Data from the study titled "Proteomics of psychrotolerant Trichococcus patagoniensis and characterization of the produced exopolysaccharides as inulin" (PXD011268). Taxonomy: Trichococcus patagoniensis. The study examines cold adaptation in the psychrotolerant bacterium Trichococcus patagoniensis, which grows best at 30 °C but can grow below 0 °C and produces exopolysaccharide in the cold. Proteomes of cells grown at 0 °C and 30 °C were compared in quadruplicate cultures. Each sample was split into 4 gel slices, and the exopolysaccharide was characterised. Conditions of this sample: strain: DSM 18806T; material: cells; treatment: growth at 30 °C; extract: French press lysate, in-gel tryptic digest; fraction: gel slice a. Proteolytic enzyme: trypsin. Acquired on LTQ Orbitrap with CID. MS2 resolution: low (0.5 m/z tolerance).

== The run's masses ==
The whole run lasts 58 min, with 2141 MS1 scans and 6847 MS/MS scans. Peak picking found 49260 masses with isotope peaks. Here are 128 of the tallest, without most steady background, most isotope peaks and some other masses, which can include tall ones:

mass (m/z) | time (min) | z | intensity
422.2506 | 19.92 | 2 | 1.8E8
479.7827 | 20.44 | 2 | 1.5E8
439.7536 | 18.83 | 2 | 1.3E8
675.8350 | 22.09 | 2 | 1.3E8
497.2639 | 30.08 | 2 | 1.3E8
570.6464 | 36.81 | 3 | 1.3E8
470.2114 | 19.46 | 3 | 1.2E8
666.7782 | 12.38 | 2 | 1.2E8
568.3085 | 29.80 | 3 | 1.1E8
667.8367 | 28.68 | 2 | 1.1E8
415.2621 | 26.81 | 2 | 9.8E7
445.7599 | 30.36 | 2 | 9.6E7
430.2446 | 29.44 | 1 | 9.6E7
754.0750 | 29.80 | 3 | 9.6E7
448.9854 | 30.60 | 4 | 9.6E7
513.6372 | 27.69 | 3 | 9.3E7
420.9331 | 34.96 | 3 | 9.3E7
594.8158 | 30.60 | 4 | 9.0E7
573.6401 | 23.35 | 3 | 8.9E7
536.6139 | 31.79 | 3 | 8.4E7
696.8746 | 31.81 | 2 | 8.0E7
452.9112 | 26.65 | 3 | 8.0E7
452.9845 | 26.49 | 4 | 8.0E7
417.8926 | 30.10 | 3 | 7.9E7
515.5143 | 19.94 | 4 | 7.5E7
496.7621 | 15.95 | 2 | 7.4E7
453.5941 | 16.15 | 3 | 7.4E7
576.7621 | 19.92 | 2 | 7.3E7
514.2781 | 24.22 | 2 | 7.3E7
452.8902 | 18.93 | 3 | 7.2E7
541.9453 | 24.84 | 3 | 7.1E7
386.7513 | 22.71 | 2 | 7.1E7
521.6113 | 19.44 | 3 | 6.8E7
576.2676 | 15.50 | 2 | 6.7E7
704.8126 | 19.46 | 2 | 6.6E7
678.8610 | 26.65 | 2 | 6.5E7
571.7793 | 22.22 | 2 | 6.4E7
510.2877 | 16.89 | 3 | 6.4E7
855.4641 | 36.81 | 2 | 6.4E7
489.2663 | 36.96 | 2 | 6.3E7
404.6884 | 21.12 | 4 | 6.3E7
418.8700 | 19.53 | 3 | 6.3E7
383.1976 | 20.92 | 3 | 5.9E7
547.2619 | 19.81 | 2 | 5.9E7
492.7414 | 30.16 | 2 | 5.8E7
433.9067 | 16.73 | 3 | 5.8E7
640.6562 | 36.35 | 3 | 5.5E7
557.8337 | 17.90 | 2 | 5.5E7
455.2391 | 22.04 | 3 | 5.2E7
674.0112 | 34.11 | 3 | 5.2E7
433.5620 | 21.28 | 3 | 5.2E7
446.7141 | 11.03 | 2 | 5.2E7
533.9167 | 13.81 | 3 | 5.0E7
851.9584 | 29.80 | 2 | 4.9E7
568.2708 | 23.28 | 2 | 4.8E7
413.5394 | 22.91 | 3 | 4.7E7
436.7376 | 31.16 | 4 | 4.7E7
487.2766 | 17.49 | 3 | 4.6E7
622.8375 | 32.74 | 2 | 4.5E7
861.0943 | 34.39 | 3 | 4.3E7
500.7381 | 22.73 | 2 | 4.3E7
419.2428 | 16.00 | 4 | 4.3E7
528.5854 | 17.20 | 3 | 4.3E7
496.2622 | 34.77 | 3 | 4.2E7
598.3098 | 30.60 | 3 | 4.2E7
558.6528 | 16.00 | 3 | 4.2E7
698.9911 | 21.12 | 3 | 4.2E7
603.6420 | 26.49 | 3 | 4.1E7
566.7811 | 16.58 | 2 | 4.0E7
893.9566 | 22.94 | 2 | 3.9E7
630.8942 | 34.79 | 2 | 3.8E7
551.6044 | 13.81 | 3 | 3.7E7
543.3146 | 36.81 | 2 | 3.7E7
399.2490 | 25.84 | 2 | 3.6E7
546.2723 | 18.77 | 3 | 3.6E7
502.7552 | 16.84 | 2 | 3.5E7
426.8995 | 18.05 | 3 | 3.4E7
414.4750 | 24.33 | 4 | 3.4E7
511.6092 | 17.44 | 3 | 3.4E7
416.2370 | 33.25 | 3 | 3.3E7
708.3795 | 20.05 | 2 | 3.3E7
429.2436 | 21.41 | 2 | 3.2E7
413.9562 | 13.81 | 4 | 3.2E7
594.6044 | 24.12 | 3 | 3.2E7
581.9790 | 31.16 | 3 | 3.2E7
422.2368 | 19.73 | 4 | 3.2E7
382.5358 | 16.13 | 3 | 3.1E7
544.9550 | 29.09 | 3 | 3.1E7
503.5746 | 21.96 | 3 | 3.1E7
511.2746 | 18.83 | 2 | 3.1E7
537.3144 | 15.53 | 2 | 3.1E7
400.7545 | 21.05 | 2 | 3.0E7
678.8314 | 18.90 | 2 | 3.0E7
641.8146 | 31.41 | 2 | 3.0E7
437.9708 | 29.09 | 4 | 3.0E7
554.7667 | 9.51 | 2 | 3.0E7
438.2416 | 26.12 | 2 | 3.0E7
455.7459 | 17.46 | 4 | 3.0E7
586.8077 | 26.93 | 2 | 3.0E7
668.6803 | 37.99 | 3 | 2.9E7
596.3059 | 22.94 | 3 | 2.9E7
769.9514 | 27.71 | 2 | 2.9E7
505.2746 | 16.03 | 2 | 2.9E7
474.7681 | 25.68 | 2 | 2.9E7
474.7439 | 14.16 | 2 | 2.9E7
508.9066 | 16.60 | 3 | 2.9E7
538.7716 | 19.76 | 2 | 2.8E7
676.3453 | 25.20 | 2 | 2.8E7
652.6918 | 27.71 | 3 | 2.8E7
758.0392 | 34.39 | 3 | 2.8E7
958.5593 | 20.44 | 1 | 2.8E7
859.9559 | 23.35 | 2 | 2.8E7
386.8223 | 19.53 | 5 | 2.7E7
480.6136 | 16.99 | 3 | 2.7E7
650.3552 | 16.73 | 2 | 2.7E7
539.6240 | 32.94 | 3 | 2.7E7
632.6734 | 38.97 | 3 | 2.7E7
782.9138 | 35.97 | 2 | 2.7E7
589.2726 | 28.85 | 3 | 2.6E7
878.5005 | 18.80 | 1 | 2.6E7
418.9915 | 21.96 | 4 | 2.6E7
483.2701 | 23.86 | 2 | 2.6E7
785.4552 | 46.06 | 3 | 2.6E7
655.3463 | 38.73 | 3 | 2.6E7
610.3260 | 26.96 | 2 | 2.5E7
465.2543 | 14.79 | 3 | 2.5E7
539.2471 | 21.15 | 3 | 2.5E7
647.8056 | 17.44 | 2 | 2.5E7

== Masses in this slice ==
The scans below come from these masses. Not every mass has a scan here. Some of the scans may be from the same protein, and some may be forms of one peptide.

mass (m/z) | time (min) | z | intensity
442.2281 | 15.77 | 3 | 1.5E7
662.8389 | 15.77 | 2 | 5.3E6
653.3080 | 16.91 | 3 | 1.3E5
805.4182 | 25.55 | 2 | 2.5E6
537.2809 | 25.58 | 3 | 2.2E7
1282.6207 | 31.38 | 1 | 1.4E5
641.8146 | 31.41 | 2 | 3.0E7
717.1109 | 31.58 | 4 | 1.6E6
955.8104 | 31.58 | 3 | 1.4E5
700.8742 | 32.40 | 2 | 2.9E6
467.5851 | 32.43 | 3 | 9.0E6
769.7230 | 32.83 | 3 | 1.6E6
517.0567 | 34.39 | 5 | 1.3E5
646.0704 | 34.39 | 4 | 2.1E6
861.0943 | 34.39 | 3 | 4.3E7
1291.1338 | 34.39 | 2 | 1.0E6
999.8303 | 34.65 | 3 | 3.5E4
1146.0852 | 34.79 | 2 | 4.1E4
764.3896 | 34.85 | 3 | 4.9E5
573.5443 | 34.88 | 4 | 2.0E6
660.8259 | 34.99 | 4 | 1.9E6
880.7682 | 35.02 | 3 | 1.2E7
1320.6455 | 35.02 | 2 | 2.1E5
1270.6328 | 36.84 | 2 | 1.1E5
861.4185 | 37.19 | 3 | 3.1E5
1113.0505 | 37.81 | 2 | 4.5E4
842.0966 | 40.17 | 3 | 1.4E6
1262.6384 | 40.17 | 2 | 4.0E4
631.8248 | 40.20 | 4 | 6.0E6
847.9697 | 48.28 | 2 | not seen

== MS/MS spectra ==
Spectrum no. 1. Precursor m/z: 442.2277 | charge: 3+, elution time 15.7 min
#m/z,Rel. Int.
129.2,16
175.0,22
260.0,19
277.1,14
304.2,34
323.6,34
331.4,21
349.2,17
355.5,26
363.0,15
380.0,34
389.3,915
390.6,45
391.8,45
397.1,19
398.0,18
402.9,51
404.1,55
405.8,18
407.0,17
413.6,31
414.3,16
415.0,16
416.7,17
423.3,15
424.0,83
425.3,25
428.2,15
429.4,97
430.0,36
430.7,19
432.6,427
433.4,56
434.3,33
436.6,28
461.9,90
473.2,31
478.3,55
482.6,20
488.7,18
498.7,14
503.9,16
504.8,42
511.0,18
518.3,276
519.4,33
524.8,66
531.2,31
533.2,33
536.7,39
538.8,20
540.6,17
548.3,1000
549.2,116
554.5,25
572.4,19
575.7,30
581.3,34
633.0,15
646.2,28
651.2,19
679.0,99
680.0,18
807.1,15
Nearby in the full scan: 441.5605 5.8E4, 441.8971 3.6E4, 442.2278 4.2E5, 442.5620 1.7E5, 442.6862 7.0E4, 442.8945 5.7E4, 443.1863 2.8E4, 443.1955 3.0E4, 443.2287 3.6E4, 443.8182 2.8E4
Proposed peptide: YLRDMKDVER (confidence 0.99)
Protein: Aldehyde-alcohol dehydrogenase (C8U37_1337, A0A2T5I843)
Annotated peaks: 548.3 [b4+] | 389.3 [y6++] | 518.3 [y4+] | 549.2 [b4+ 13C] | 679.0 [b5+] | 461.9 [b7++] | 524.8 [y8++] | 581.3 [y9++] | 304.2 [y2+] | 519.4 [y4+ 13C] | 531.2 [b4-NH3+] | 646.2 [y5+] | 175.0 [y1+] | 680.0 [b5+ 13C]

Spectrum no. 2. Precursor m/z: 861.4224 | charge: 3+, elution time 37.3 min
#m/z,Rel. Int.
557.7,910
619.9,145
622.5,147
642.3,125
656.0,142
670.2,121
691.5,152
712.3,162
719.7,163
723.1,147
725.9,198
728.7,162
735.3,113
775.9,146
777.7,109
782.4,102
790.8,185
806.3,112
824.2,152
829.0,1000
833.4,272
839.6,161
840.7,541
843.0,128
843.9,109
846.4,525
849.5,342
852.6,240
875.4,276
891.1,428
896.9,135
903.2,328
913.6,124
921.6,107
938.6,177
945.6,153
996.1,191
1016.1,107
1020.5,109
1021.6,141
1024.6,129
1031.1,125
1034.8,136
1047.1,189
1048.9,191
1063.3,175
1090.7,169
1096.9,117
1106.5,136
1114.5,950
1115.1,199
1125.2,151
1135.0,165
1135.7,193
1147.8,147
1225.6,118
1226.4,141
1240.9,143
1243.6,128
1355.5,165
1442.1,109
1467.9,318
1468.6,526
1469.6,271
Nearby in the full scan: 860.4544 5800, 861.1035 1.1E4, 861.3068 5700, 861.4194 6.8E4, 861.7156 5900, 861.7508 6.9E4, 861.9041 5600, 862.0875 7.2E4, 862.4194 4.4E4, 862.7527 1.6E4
Proposed peptide: NN[+0.9840]KVSYAIFSDVEPNPTTDTVNR (confidence 0.45) or N[+0.9840]NKVSYAIFSDVEPNPTTDTVNR (confidence 0.35)
The site of the modification is ambiguous.
Protein: Aldehyde-alcohol dehydrogenase (C8U37_1337, A0A2T5I843)
Annotated peaks, assuming the first: 1114.5 [y10+] | 557.7 [y10++] | 840.7 [b15++] | 1468.6 [b13+] | 846.4 [y15++] | 891.1 [b8+] | 903.2 [y8+] | 1469.6 [b13+ 13C] | 725.9 [b13-H2O++] | 938.6 [y17++] | 1063.3 [y19++] | 622.5 [y11++] | 1147.8 [b21++] | 1243.6 [y11+] | 670.2 [b12++] | 806.3 [y7+] | 1020.5 [b9-H2O+ or y18++]

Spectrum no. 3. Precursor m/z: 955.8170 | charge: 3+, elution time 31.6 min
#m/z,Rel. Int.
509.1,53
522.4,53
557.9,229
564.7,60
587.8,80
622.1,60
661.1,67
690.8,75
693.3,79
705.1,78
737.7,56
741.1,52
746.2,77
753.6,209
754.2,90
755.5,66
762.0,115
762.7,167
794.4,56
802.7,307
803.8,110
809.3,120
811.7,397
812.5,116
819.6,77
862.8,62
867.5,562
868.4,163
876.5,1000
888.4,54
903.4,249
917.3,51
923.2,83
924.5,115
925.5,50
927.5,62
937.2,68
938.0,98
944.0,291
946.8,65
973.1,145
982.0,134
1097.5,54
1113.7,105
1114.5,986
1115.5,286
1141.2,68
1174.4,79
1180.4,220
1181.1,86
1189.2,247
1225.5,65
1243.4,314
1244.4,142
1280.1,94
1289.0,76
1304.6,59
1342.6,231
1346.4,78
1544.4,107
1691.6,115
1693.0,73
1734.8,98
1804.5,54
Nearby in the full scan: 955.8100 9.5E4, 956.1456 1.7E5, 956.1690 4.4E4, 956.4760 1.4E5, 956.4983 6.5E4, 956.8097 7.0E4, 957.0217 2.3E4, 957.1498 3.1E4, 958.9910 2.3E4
Proposed peptide: QRNNKVSYAIFSDVEPNPTTDTVNR (confidence 0.99)
Protein: Aldehyde-alcohol dehydrogenase (C8U37_1337, A0A2T5I843)
Annotated peaks: 876.5 [b15++] | 1114.5 [y10+] | 867.5 [b15-H2O++] | 811.7 [b14++] | 1243.4 [y11+] | 802.7 [b14-H2O++] | 1115.5 [y10+ 13C] | 903.4 [y8+] | 1189.2 [b21++] | 1342.6 [y12+] | 557.9 [y10++] | 1180.4 [b21-H2O++ or b21-NH3++] | 762.7 [b13++] | 973.1 [b17-H2O++] | 1244.4 [y11+ 13C] | 982.0 [b17++] | 809.3 [b7-H2O+] | 1691.6 [y15+] | 1734.8 [b15-NH3+] | 1280.1 [b23-H2O++] | 587.8 [b10++] | 1174.4 [b10+] | 1289.0 [b23++] | 622.1 [y11++] | 1304.6 [b11-NH3+] | 1097.5 [y10-NH3+] | 509.1 [y9++]

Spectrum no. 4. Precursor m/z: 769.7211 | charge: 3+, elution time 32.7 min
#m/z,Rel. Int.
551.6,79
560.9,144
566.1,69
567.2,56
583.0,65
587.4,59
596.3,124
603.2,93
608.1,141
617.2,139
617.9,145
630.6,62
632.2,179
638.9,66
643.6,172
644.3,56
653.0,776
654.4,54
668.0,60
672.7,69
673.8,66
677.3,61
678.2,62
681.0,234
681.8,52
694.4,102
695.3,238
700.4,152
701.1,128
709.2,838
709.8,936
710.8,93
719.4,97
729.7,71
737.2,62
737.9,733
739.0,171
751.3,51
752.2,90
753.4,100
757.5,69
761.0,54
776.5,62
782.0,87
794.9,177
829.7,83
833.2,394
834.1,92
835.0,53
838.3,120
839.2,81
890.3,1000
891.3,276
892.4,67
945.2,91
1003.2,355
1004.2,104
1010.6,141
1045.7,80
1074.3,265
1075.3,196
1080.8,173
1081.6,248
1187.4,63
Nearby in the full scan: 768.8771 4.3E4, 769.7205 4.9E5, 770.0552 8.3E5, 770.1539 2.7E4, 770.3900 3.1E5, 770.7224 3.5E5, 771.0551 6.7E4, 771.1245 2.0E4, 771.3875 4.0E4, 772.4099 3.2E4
Proposed peptide: M[+15.9949]RDFKPDTIIAIGGGSPMDAAK (confidence 0.99)
Protein: Aldehyde-alcohol dehydrogenase (C8U37_1337, A0A2T5I843)
Annotated peaks: 890.3 [y10+] | 709.8 [b12++] | 653.0 [b11++] | 737.9 [b13++] | 833.2 [y9+] | 1003.2 [y11+] | 891.3 [y10+ 13C] | 1074.3 [y12+] | 1075.3 [y12+ 13C] | 632.2 [y6+] | 794.9 [b15++] | 1080.8 [b21++ or y21++] | 700.4 [b12-H2O++] | 560.9 [b9++] | 617.2 [b10++] | 838.3 [b16++] | 1004.2 [y11+ 13C] | 834.1 [y9+ 13C] | 945.2 [y19++] | 566.1 [b4+] | 1187.4 [y13+]

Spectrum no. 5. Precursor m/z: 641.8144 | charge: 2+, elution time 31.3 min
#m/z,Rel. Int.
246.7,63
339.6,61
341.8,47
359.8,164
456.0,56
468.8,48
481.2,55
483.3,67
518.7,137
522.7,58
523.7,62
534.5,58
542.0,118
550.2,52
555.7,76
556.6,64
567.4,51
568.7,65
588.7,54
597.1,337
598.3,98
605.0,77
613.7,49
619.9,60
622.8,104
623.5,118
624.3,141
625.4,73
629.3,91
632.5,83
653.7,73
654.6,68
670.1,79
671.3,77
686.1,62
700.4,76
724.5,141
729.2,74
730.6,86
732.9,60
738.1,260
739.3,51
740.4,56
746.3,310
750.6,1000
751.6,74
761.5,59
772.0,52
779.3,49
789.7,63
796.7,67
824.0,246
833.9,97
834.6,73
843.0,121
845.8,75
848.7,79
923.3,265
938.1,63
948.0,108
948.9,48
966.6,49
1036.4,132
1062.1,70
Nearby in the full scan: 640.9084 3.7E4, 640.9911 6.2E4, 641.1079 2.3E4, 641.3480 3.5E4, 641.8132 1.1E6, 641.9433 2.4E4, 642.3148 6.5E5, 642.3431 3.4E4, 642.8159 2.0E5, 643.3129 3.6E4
Proposed peptide: VFIVC[+57.0215]DDGMVK (confidence 0.90)
Protein: Aldehyde-alcohol dehydrogenase (C8U37_1337, A0A2T5I843)
Annotated peaks: 923.3 [y8+] | 824.0 [y7+] | 359.8 [b3+ or y3-NH3+] | 518.7 [y9++] | 1036.4 [y9+] | 632.5 [precursor-H2O++]

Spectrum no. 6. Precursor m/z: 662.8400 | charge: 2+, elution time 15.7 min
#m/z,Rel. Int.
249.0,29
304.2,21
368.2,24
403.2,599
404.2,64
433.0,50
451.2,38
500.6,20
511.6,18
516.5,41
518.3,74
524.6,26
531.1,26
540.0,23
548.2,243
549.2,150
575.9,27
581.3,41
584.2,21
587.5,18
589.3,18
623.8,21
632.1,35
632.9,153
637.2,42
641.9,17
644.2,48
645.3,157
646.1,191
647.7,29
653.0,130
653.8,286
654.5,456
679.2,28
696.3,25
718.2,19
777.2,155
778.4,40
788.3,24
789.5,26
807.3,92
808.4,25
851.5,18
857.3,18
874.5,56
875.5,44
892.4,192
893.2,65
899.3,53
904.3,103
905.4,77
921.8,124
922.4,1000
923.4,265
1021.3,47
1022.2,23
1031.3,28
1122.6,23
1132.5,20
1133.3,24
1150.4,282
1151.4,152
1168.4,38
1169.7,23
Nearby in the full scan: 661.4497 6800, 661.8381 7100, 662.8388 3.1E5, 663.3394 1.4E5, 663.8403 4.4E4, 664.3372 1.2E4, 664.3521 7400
The same neutral mass as scan 1, in a different charge state and at about the same time. Shared peaks include that scan's b4+, b5+, y2+, y4+, y5+, y8++ and y9++.
Proposed peptide: YLRDMKDVER (confidence 0.99)
Protein: Aldehyde-alcohol dehydrogenase (C8U37_1337, A0A2T5I843)
Annotated peaks: 922.4 [b7+] | 403.2 [y3+] | 654.5 [precursor-NH3++] | 653.8 [precursor-H2O++] | 1150.4 [b9+] | 923.4 [b7+ 13C] | 548.2 [b4+] | 892.4 [y7+] | 646.1 [y5+] | 777.2 [y6+] | 1151.4 [b9+ 13C] | 904.3 [b7-H2O+] | 807.3 [b6+] | 518.3 [y4+] | 893.2 [y7+ 13C] | 404.2 [y3+ 13C] | 433.0 [b3+] | 1021.3 [b8+] | 581.3 [y9++] | 778.4 [y6+ 13C] | 249.0 [a2+] | 679.2 [b5+] | 524.6 [y8++] | 531.1 [b4-NH3+] | 808.4 [b6+ 13C] | 1133.3 [b9-NH3+] | 1022.2 [b8+ 13C] | 304.2 [y2+] | 1132.5 [b9-H2O+]

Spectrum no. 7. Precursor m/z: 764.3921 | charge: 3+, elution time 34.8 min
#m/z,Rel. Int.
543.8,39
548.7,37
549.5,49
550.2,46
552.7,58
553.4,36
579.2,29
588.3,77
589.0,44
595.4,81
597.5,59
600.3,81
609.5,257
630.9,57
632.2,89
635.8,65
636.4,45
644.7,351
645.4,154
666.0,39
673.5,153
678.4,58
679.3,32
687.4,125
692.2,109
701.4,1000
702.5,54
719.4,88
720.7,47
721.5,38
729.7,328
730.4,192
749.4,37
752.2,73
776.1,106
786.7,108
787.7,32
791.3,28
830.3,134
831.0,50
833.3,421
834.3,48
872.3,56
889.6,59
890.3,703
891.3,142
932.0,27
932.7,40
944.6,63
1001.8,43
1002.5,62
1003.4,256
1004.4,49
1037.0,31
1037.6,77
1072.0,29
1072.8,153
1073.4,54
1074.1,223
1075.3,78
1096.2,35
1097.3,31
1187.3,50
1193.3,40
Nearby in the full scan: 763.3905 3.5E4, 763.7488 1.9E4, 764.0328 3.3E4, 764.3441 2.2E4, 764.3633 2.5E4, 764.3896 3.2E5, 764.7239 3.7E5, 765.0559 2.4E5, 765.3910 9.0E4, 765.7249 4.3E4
Against scan 4, this peptide measures about 15.99 Da lighter. Recurring here: scan 4's y6+, y9+ and y11+. Shifted by that mass, divided by the ion's charge: scan 4's b10++ to 609.5, b11++ to 644.7, b13++ to 729.7, b15++ to 786.7, b16++ to 830.3.
Proposed peptide: MRDFKPDTIIAIGGGSPMDAAK (confidence 0.99)
Protein: Aldehyde-alcohol dehydrogenase (C8U37_1337, A0A2T5I843)
Annotated peaks: 701.4 [y15++ or b12++] | 890.3 [y10+ or b7+] | 833.3 [y9+] | 644.7 [b11++] | 729.7 [b13++] | 609.5 [b10++] | 1003.4 [y11+] | 1072.8 [b21++] | 830.3 [b16++] | 786.7 [b15++] | 776.1 [y8+] | 632.2 [y6+] | 719.4 [y7+] | 1004.4 [y11+ 13C] | 834.3 [y9+ 13C]

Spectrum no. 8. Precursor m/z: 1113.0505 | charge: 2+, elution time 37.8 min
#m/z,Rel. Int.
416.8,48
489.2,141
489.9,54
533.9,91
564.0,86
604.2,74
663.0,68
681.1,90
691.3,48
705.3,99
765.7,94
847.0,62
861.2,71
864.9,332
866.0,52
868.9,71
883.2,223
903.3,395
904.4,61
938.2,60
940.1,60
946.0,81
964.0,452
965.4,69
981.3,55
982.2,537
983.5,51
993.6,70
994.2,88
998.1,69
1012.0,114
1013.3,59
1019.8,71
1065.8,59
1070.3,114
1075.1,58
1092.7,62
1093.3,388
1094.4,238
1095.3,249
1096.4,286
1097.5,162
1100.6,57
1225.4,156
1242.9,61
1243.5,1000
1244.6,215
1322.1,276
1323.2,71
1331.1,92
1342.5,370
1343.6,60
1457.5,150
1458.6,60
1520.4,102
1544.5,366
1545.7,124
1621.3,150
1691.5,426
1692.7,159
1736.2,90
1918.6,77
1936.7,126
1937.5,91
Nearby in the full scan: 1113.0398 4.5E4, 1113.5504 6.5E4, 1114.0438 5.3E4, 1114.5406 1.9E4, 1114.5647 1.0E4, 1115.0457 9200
Compared with scan 3, the neutral mass is about 640.34 Da lighter. The peaks in common include scan 3's y8+, y11+, y12+ and y15+. Moved by the same mass: scan 3's b10+ to 533.9 (b5+ here).
Proposed peptide: VSYAIFSDVEPNPTTDTVNR (confidence 0.99)
Protein: Aldehyde-alcohol dehydrogenase (C8U37_1337, A0A2T5I843)
Annotated peaks: 1243.5 [y11+] | 982.2 [b9+] | 1691.5 [y15+] | 903.3 [y8+] | 1093.3 [b10-H2O+] | 1342.5 [y12+] | 1544.5 [y14+] | 1096.4 [y10-H2O+] | 1094.4 [b10-H2O+ 13C] | 883.2 [b8+] | 1244.6 [y11+ 13C] | 1097.5 [y10-H2O+ 13C] | 1692.7 [y15+ 13C] | 1225.4 [y11-H2O+] | 1457.5 [y13+] | 489.2 [y4+] | 1936.7 [b18+] | 1545.7 [y14+ 13C] | 1520.4 [b14+] | 705.3 [y6+] | 533.9 [b5+] | 1937.5 [b18+ 13C] | 681.1 [b6+] | 1918.6 [b18-H2O+] | 604.2 [y5+] | 1019.8 [y18++] | 904.4 [y8+ 13C] | 938.2 [y17++] | 1458.6 [y13+ 13C] | 1343.6 [y12+ 13C]

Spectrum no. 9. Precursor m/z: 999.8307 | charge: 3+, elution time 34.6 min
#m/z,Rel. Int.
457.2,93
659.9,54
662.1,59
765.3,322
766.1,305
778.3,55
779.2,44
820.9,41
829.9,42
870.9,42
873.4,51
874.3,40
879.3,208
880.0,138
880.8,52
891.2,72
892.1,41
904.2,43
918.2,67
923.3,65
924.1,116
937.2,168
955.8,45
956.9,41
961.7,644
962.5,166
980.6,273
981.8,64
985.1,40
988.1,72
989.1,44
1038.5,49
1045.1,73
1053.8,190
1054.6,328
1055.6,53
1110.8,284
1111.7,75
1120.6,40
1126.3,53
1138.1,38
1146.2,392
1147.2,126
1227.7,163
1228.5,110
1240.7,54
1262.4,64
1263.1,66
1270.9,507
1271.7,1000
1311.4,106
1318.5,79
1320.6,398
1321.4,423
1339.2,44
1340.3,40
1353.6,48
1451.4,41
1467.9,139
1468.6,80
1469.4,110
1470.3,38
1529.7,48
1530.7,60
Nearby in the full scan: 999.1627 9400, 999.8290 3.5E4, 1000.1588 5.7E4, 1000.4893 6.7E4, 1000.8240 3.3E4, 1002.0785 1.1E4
Proposed peptide: N[+0.9840]NKVSYAIFSDVEPNPTTDTVNRGTEK (confidence 0.60) or NN[+0.9840]KVSYAIFSDVEPNPTTDTVNRGTEK (confidence 0.35)
The site of the modification is ambiguous.
Protein: Aldehyde-alcohol dehydrogenase (C8U37_1337, A0A2T5I843)
Annotated peaks, assuming the first: 961.7 [y26+++] | 1270.9 [y23++] | 1320.6 [y24++] | 1146.2 [y21++] | 765.3 [y14++] | 1110.8 [y20++] | 980.6 [y18++] | 879.3 [y16++] | 1053.8 [y19++] | 937.2 [y17++] | 1227.7 [y22++] | 1311.4 [b24++] | 457.2 [b4+] | 1468.6 [b13+] | 1318.5 [y12+] | 778.3 [b7+] | 659.9 [y12++] | 1240.7 [b11+] | 873.4 [b8-H2O+] | 1038.5 [b9+] | 1529.7 [y14+] | 829.9 [y15++] | 1120.6 [y10+]

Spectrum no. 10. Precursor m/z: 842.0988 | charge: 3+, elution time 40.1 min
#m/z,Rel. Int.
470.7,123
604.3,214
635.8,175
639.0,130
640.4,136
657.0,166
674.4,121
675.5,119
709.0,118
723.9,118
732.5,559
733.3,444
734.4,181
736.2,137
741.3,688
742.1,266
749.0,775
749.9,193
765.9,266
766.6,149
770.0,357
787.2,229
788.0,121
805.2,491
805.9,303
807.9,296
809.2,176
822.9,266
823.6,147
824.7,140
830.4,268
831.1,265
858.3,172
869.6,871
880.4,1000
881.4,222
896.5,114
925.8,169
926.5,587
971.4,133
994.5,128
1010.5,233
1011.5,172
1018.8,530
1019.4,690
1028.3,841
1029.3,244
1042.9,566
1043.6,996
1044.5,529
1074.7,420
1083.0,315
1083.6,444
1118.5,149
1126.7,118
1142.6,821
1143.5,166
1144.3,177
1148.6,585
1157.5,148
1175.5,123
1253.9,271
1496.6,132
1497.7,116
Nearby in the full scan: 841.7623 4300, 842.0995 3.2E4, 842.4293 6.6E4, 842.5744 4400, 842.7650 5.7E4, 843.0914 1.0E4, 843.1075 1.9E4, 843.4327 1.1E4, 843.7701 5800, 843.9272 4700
Proposed peptide: NNMQWIKLPEKVYFEENSVR (confidence 0.99)
Protein: Aldehyde-alcohol dehydrogenase (C8U37_1337, A0A2T5I843)
Annotated peaks: 880.4 [y7+] | 1043.6 [y8+] | 869.6 [y14++] | 1028.3 [b8+] | 1142.6 [y9+] | 749.0 [y12++] | 1019.4 [y16++] | 741.3 [b12++] | 926.5 [y15++] | 1148.6 [y18++] | 732.5 [b12-H2O++] | 1044.5 [y8+ 13C] | 805.2 [y13++] | 1083.0 [y17++ or b17++] | 822.9 [b13++] | 1029.3 [b8+ 13C] | 787.2 [b6+] | 881.4 [y7+ 13C] | 604.3 [y5+] | 635.8 [y10++] | 1143.5 [y9+ 13C] | 1496.6 [y12+] | 1175.5 [b19++] | 674.4 [b5+] | 1497.7 [y12+ 13C] | 896.5 [b14++]

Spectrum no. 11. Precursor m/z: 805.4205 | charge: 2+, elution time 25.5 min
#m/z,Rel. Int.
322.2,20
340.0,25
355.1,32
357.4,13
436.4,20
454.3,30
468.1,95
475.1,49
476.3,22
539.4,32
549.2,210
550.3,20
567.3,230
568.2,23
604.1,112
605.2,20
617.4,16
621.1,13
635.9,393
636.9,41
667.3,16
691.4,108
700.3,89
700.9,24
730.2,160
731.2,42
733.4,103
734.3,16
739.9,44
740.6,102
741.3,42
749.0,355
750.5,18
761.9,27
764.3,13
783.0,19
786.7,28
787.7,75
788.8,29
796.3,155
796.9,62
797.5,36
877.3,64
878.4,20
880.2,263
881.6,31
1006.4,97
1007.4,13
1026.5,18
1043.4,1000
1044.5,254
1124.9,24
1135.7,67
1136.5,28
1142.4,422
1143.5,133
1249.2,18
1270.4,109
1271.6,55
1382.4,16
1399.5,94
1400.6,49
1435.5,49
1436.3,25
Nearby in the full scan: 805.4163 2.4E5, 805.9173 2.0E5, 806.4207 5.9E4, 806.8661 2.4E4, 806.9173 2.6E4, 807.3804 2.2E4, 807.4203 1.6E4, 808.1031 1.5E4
Relative to scan 10, this peptide measures about 914.45 Da lighter. Shared peaks include scan 10's y5+, y7+, y8+, y9+, y10++ and y12++.
Proposed peptide: LPEKVYFEENSVR (confidence 0.99)
Protein: Aldehyde-alcohol dehydrogenase (C8U37_1337, A0A2T5I843)
Annotated peaks: 1043.4 [y8+] | 1142.4 [y9+] | 635.9 [y10++] | 749.0 [y12++] | 880.2 [y7+] | 1044.5 [y8+ 13C] | 567.3 [b5+] | 549.2 [b5-H2O+] | 730.2 [b6+] | 796.3 [precursor-H2O++] | 1143.5 [y9+ 13C] | 604.1 [y5+] | 1270.4 [y10+] | 691.4 [y11-H2O++] | 733.4 [y6+] | 1006.4 [b8+] | 468.1 [b4+] | 1399.5 [y11+] | 700.3 [y11++] | 877.3 [b7+] | 1271.6 [y10+ 13C] | 475.1 [y4+] | 1400.6 [y11+ 13C] | 1435.5 [b12+] | 731.2 [b6+ 13C] | 539.4 [a5+] | 1436.3 [b12+ 13C] | 340.0 [b3+] | 568.2 [b5+ 13C] | 322.2 [b3-H2O+] | 878.4 [b7+ 13C] | 605.2 [y5+ 13C] | 734.3 [y6+ 13C] | 1007.4 [b8+ 13C]

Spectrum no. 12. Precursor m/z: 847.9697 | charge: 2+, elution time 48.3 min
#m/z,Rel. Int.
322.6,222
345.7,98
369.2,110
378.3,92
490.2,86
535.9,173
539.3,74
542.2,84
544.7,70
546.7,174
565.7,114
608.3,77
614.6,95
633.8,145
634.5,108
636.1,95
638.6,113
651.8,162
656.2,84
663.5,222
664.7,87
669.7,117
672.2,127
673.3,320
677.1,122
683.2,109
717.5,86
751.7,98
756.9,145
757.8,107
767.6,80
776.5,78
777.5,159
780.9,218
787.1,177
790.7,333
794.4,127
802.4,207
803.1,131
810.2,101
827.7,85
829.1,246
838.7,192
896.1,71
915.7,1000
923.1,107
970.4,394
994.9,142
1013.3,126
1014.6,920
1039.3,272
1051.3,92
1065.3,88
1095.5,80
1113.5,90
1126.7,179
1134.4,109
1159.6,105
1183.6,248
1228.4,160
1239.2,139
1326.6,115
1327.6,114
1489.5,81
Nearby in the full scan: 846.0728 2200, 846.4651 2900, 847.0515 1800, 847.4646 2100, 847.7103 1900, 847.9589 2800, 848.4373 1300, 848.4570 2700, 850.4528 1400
Proposed peptide: FGYVDVVIEQ[+0.9840]LKQR (confidence 0.85) or FGYVDVVIEQLKQ[+0.9840]R (confidence 0.15)
The site of the modification is ambiguous.
Protein: Aldehyde-alcohol dehydrogenase (C8U37_1337, A0A2T5I843)
Annotated peaks, assuming the first: 915.7 [y7+] | 1014.6 [y8+] | 673.3 [y5+] | 802.4 [y6+] | 838.7 [precursor-H2O++] | 1134.4 [b10-NH3+] | 1113.5 [y9+] | 1095.5 [y9-H2O+]

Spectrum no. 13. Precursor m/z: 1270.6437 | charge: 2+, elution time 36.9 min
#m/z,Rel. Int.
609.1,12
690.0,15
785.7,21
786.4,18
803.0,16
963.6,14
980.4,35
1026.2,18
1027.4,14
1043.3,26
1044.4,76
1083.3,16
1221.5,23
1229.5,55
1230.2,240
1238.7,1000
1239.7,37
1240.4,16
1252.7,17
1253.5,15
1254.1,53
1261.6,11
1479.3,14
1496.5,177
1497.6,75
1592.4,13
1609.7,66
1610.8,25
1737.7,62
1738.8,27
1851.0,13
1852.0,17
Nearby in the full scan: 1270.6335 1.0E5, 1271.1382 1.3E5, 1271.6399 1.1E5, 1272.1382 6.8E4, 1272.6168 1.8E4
Relative to scan 10, the neutral mass is about 16.00 Da heavier. Shared peaks include that scan's y8+ and y12+. Moved by the same mass: that scan's b8+ to 1044.4.
Proposed peptide: NNM[+15.9949]QWIKLPEKVYFEENSVR (confidence 0.90)
Protein: Aldehyde-alcohol dehydrogenase (C8U37_1337, A0A2T5I843)
Annotated peaks: 1496.5 [y12+] | 1044.4 [b8+] | 1497.6 [b12+] | 1609.7 [y13+] | 1737.7 [y14+] | 1738.8 [y14+ 13C] | 1043.3 [y8+] | 1610.8 [y13+ 13C]

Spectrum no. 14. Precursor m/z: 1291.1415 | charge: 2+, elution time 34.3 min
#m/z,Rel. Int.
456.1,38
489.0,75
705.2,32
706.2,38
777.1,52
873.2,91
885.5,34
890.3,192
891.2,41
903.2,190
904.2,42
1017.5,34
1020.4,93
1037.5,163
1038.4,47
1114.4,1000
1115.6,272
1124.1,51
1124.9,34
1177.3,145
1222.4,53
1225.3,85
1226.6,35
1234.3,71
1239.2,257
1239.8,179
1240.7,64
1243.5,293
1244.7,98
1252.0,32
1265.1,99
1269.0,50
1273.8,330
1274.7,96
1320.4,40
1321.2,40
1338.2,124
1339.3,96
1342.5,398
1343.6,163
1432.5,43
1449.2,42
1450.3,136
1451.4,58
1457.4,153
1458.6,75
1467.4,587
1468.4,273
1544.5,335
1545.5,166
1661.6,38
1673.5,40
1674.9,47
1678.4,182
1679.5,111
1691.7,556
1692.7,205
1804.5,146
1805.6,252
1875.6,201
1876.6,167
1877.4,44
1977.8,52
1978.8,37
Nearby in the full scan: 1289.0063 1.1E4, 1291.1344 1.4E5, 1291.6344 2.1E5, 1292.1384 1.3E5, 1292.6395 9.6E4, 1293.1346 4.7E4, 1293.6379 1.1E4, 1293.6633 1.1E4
Relative to scan 3, the neutral mass is about 284.16 Da lighter. The peaks in common include that scan's y8+, y10+, y11+, y12+ and y15+. Moved by the same mass: scan 3's b10+ to 890.3 (b8+ here).
Proposed peptide: NNKVSYAIFSDVEPNPTTDTVNR (confidence 0.99)
Protein: Aldehyde-alcohol dehydrogenase (C8U37_1337, A0A2T5I843)
Annotated peaks: 1114.4 [y10+] | 1467.4 [b13+] | 1691.7 [y15+] | 1342.5 [y12+] | 1544.5 [y14+] | 1243.5 [y11+] | 1468.4 [b13+ 13C] | 1115.6 [y10+ 13C] | 1239.2 [b11+] | 1692.7 [y15+ 13C] | 1875.6 [y17+] | 890.3 [b8+] | 903.2 [y8+] | 1678.4 [b15+] | 1545.5 [y14+ 13C] | 1343.6 [y12+ 13C] | 1037.5 [b9+] | 1457.4 [y13+] | 1804.5 [y16+] | 1177.3 [y21++] | 1450.3 [b13-NH3+] | 1338.2 [b12+] | 1679.5 [b15+ 13C] | 1244.7 [y11+ 13C] | 1339.3 [b12+ 13C] | 1020.4 [b9-NH3+] | 873.2 [b8-NH3+] | 1225.3 [y11-H2O+ or y22-H2O++] | 489.0 [y4+] | 1451.4 [b13-NH3+ 13C] | 1222.4 [b11-NH3+] | 1977.8 [b18+] | 777.1 [b7+] | 1038.4 [b9+ 13C] | 904.2 [y8+ 13C] | 891.2 [b8+ 13C] | 1320.4 [b12-H2O+] | 1673.5 [y15-H2O+] | 456.1 [b4+] | 706.2 [b6+] | 1661.6 [b15-NH3+] | 1978.8 [b18+ 13C] | 1017.5 [y9+] | 705.2 [y6+]

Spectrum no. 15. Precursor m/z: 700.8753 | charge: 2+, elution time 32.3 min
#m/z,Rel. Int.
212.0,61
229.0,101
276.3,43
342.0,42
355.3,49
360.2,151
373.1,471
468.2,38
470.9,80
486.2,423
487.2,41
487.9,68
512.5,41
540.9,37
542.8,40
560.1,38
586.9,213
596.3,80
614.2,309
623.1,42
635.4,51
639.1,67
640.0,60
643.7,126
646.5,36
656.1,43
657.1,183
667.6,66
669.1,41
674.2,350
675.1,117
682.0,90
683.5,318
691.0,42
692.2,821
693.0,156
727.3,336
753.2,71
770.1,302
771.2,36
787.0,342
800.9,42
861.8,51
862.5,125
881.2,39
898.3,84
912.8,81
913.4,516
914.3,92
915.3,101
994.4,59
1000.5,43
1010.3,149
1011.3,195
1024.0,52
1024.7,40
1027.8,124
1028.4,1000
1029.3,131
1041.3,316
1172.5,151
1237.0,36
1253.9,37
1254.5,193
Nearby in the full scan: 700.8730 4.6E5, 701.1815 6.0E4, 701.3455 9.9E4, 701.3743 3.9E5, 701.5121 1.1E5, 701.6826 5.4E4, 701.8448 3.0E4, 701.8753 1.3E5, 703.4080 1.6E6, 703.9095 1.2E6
Relative to scan 10, the neutral mass is about 1123.54 Da lighter. Recurring here: scan 10's b5+ and b8+. Moved by the same mass, divided by the ion's charge: scan 10's y12+ to 373.1 (y3+ here), y18++ to 586.9 (y9++ here).
Proposed peptide: NNMQWIKLPEK (confidence 0.99)
Protein: Aldehyde-alcohol dehydrogenase (C8U37_1337, A0A2T5I843)
Annotated peaks: 1028.4 [b8+] | 692.2 [precursor-H2O++] | 913.4 [y7+] | 373.1 [y3+] | 486.2 [y4+] | 674.2 [b5+] | 727.3 [y6+] | 1041.3 [y8+] | 614.2 [y5+] | 586.9 [y9++] | 1011.3 [b8-NH3+] | 1254.5 [b10+] | 657.1 [b5-NH3+] | 1172.5 [y9+] | 360.2 [b3+] | 1010.3 [b8-H2O+] | 1029.3 [b8+ 13C] | 643.7 [y10++] | 675.1 [b5+ 13C] | 229.0 [b2+] | 915.3 [b7+] | 914.3 [y7+ 13C] | 898.3 [b7-NH3+] | 596.3 [y5-H2O+] | 212.0 [b2-NH3+] | 1000.5 [a8+] | 656.1 [b5-H2O+] | 342.0 [b3-H2O+] | 487.2 [y4+ 13C] | 468.2 [y4-H2O+]

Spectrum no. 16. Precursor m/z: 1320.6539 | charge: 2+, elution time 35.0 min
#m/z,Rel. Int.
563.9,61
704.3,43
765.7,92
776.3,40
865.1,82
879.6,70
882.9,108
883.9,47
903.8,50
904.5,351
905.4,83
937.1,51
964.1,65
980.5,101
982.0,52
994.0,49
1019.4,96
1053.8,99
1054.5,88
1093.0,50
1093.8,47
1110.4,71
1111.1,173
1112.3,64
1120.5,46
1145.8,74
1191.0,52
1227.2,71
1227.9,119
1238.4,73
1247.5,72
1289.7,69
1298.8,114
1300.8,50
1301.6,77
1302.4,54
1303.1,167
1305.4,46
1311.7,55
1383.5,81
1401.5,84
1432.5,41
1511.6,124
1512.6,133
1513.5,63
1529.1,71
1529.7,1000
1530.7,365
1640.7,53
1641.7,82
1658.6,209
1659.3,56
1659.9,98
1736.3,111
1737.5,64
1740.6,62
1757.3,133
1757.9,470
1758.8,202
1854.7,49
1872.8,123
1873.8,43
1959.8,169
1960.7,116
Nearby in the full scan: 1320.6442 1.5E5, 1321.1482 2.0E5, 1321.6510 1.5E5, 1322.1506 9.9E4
Against scan 8, the neutral mass is about 415.21 Da heavier. Shifted by that mass: scan 8's y4+ to 904.5 (y8+ here), y5+ to 1019.4 (y9+ here), y6+ to 1120.5 (y10+ here), y11+ to 1658.6 (y15+ here), y12+ to 1757.9 (y16+ here).
Proposed peptide: VSYAIFSDVEPNPTTDTVNRGTEK (confidence 0.99)
Protein: Aldehyde-alcohol dehydrogenase (C8U37_1337, A0A2T5I843)
Annotated peaks: 1529.7 [y14+] | 1757.9 [y16+] | 1530.7 [y14+ 13C] | 904.5 [y8+] | 1658.6 [y15+] | 1758.8 [y16+ 13C] | 1959.8 [y18+] | 1512.6 [y14-NH3+] | 1511.6 [y14-H2O+] | 1872.8 [y17+] | 1227.9 [y22++] | 1960.7 [y18+ 13C] | 980.5 [y18++] | 1053.8 [y19++] | 1019.4 [y9+] | 765.7 [y14++] | 1401.5 [b13-H2O+] | 905.4 [y8+ 13C] | 1641.7 [y15-NH3+] | 865.1 [b8-H2O+] | 1301.6 [y12-NH3+] | 1110.4 [y20++] | 879.6 [y16++] | 1513.5 [y14-NH3+ 13C] | 1311.7 [precursor-H2O++] | 1302.4 [y12-NH3+ 13C] | 1640.7 [y15-H2O+] | 937.1 [y17++] | 1854.7 [y17-H2O+] | 1305.4 [b12-NH3+] | 1120.5 [y10+] | 1873.8 [y17+ 13C] | 704.3 [y6+] | 1432.5 [y13+]

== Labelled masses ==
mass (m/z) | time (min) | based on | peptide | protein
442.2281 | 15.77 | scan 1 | YLRDMKDVER | Aldehyde-alcohol dehydrogenase (A0A2T5I843)
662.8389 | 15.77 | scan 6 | YLRDMKDVER | Aldehyde-alcohol dehydrogenase (A0A2T5I843)
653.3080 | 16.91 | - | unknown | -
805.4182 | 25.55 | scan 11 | LPEKVYFEENSVR | Aldehyde-alcohol dehydrogenase (A0A2T5I843)
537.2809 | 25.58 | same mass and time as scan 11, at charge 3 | LPEKVYFEENSVR | Aldehyde-alcohol dehydrogenase (A0A2T5I843)
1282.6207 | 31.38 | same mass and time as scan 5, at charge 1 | VFIVC[+57.0215]DDGMVK | Aldehyde-alcohol dehydrogenase (A0A2T5I843)
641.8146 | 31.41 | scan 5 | VFIVC[+57.0215]DDGMVK | Aldehyde-alcohol dehydrogenase (A0A2T5I843)
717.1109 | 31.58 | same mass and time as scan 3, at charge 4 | QRNNKVSYAIFSDVEPNPTTDTVNR | Aldehyde-alcohol dehydrogenase (A0A2T5I843)
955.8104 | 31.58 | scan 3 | QRNNKVSYAIFSDVEPNPTTDTVNR | Aldehyde-alcohol dehydrogenase (A0A2T5I843)
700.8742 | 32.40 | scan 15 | NNMQWIKLPEK | Aldehyde-alcohol dehydrogenase (A0A2T5I843)
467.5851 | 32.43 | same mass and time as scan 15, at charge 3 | NNMQWIKLPEK | Aldehyde-alcohol dehydrogenase (A0A2T5I843)
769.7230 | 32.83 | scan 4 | M[+15.9949]RDFKPDTIIAIGGGSPMDAAK | Aldehyde-alcohol dehydrogenase (A0A2T5I843)
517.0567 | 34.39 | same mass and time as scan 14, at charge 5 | NNKVSYAIFSDVEPNPTTDTVNR | Aldehyde-alcohol dehydrogenase (A0A2T5I843)
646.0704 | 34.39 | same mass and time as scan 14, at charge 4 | NNKVSYAIFSDVEPNPTTDTVNR | Aldehyde-alcohol dehydrogenase (A0A2T5I843)
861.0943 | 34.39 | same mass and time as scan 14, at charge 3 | NNKVSYAIFSDVEPNPTTDTVNR | Aldehyde-alcohol dehydrogenase (A0A2T5I843)
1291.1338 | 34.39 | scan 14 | NNKVSYAIFSDVEPNPTTDTVNR | Aldehyde-alcohol dehydrogenase (A0A2T5I843)
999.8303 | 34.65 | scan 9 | N[+0.9840]NKVSYAIFSDVEPNPTTDTVNRGTEK (site uncertain) | Aldehyde-alcohol dehydrogenase (A0A2T5I843)
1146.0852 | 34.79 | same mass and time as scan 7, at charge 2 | MRDFKPDTIIAIGGGSPMDAAK | Aldehyde-alcohol dehydrogenase (A0A2T5I843)
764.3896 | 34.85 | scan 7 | MRDFKPDTIIAIGGGSPMDAAK | Aldehyde-alcohol dehydrogenase (A0A2T5I843)
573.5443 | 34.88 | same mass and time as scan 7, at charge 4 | MRDFKPDTIIAIGGGSPMDAAK | Aldehyde-alcohol dehydrogenase (A0A2T5I843)
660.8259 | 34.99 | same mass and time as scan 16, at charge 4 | VSYAIFSDVEPNPTTDTVNRGTEK | Aldehyde-alcohol dehydrogenase (A0A2T5I843)
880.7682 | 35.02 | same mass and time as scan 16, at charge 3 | VSYAIFSDVEPNPTTDTVNRGTEK | Aldehyde-alcohol dehydrogenase (A0A2T5I843)
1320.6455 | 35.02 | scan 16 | VSYAIFSDVEPNPTTDTVNRGTEK | Aldehyde-alcohol dehydrogenase (A0A2T5I843)
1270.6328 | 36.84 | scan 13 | NNM[+15.9949]QWIKLPEKVYFEENSVR | Aldehyde-alcohol dehydrogenase (A0A2T5I843)
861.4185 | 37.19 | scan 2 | NN[+0.9840]KVSYAIFSDVEPNPTTDTVNR (site uncertain) | Aldehyde-alcohol dehydrogenase (A0A2T5I843)
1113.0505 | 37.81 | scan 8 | VSYAIFSDVEPNPTTDTVNR | Aldehyde-alcohol dehydrogenase (A0A2T5I843)
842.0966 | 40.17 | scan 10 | NNMQWIKLPEKVYFEENSVR | Aldehyde-alcohol dehydrogenase (A0A2T5I843)
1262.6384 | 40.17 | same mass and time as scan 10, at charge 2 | NNMQWIKLPEKVYFEENSVR | Aldehyde-alcohol dehydrogenase (A0A2T5I843)
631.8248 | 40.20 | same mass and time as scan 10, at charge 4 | NNMQWIKLPEKVYFEENSVR | Aldehyde-alcohol dehydrogenase (A0A2T5I843)
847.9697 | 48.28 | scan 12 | FGYVDVVIEQ[+0.9840]LKQR (site uncertain) | Aldehyde-alcohol dehydrogenase (A0A2T5I843)

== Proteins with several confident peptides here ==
- Scans 1, 2, 3, 4, 5, 6, 7, 8, 9, 10, 11, 12, 13, 14, 15 and 16: 12 peptides of Aldehyde-alcohol dehydrogenase (C8U37_1337, A0A2T5I843). These scans cover residues 459-562 of its 867 residues.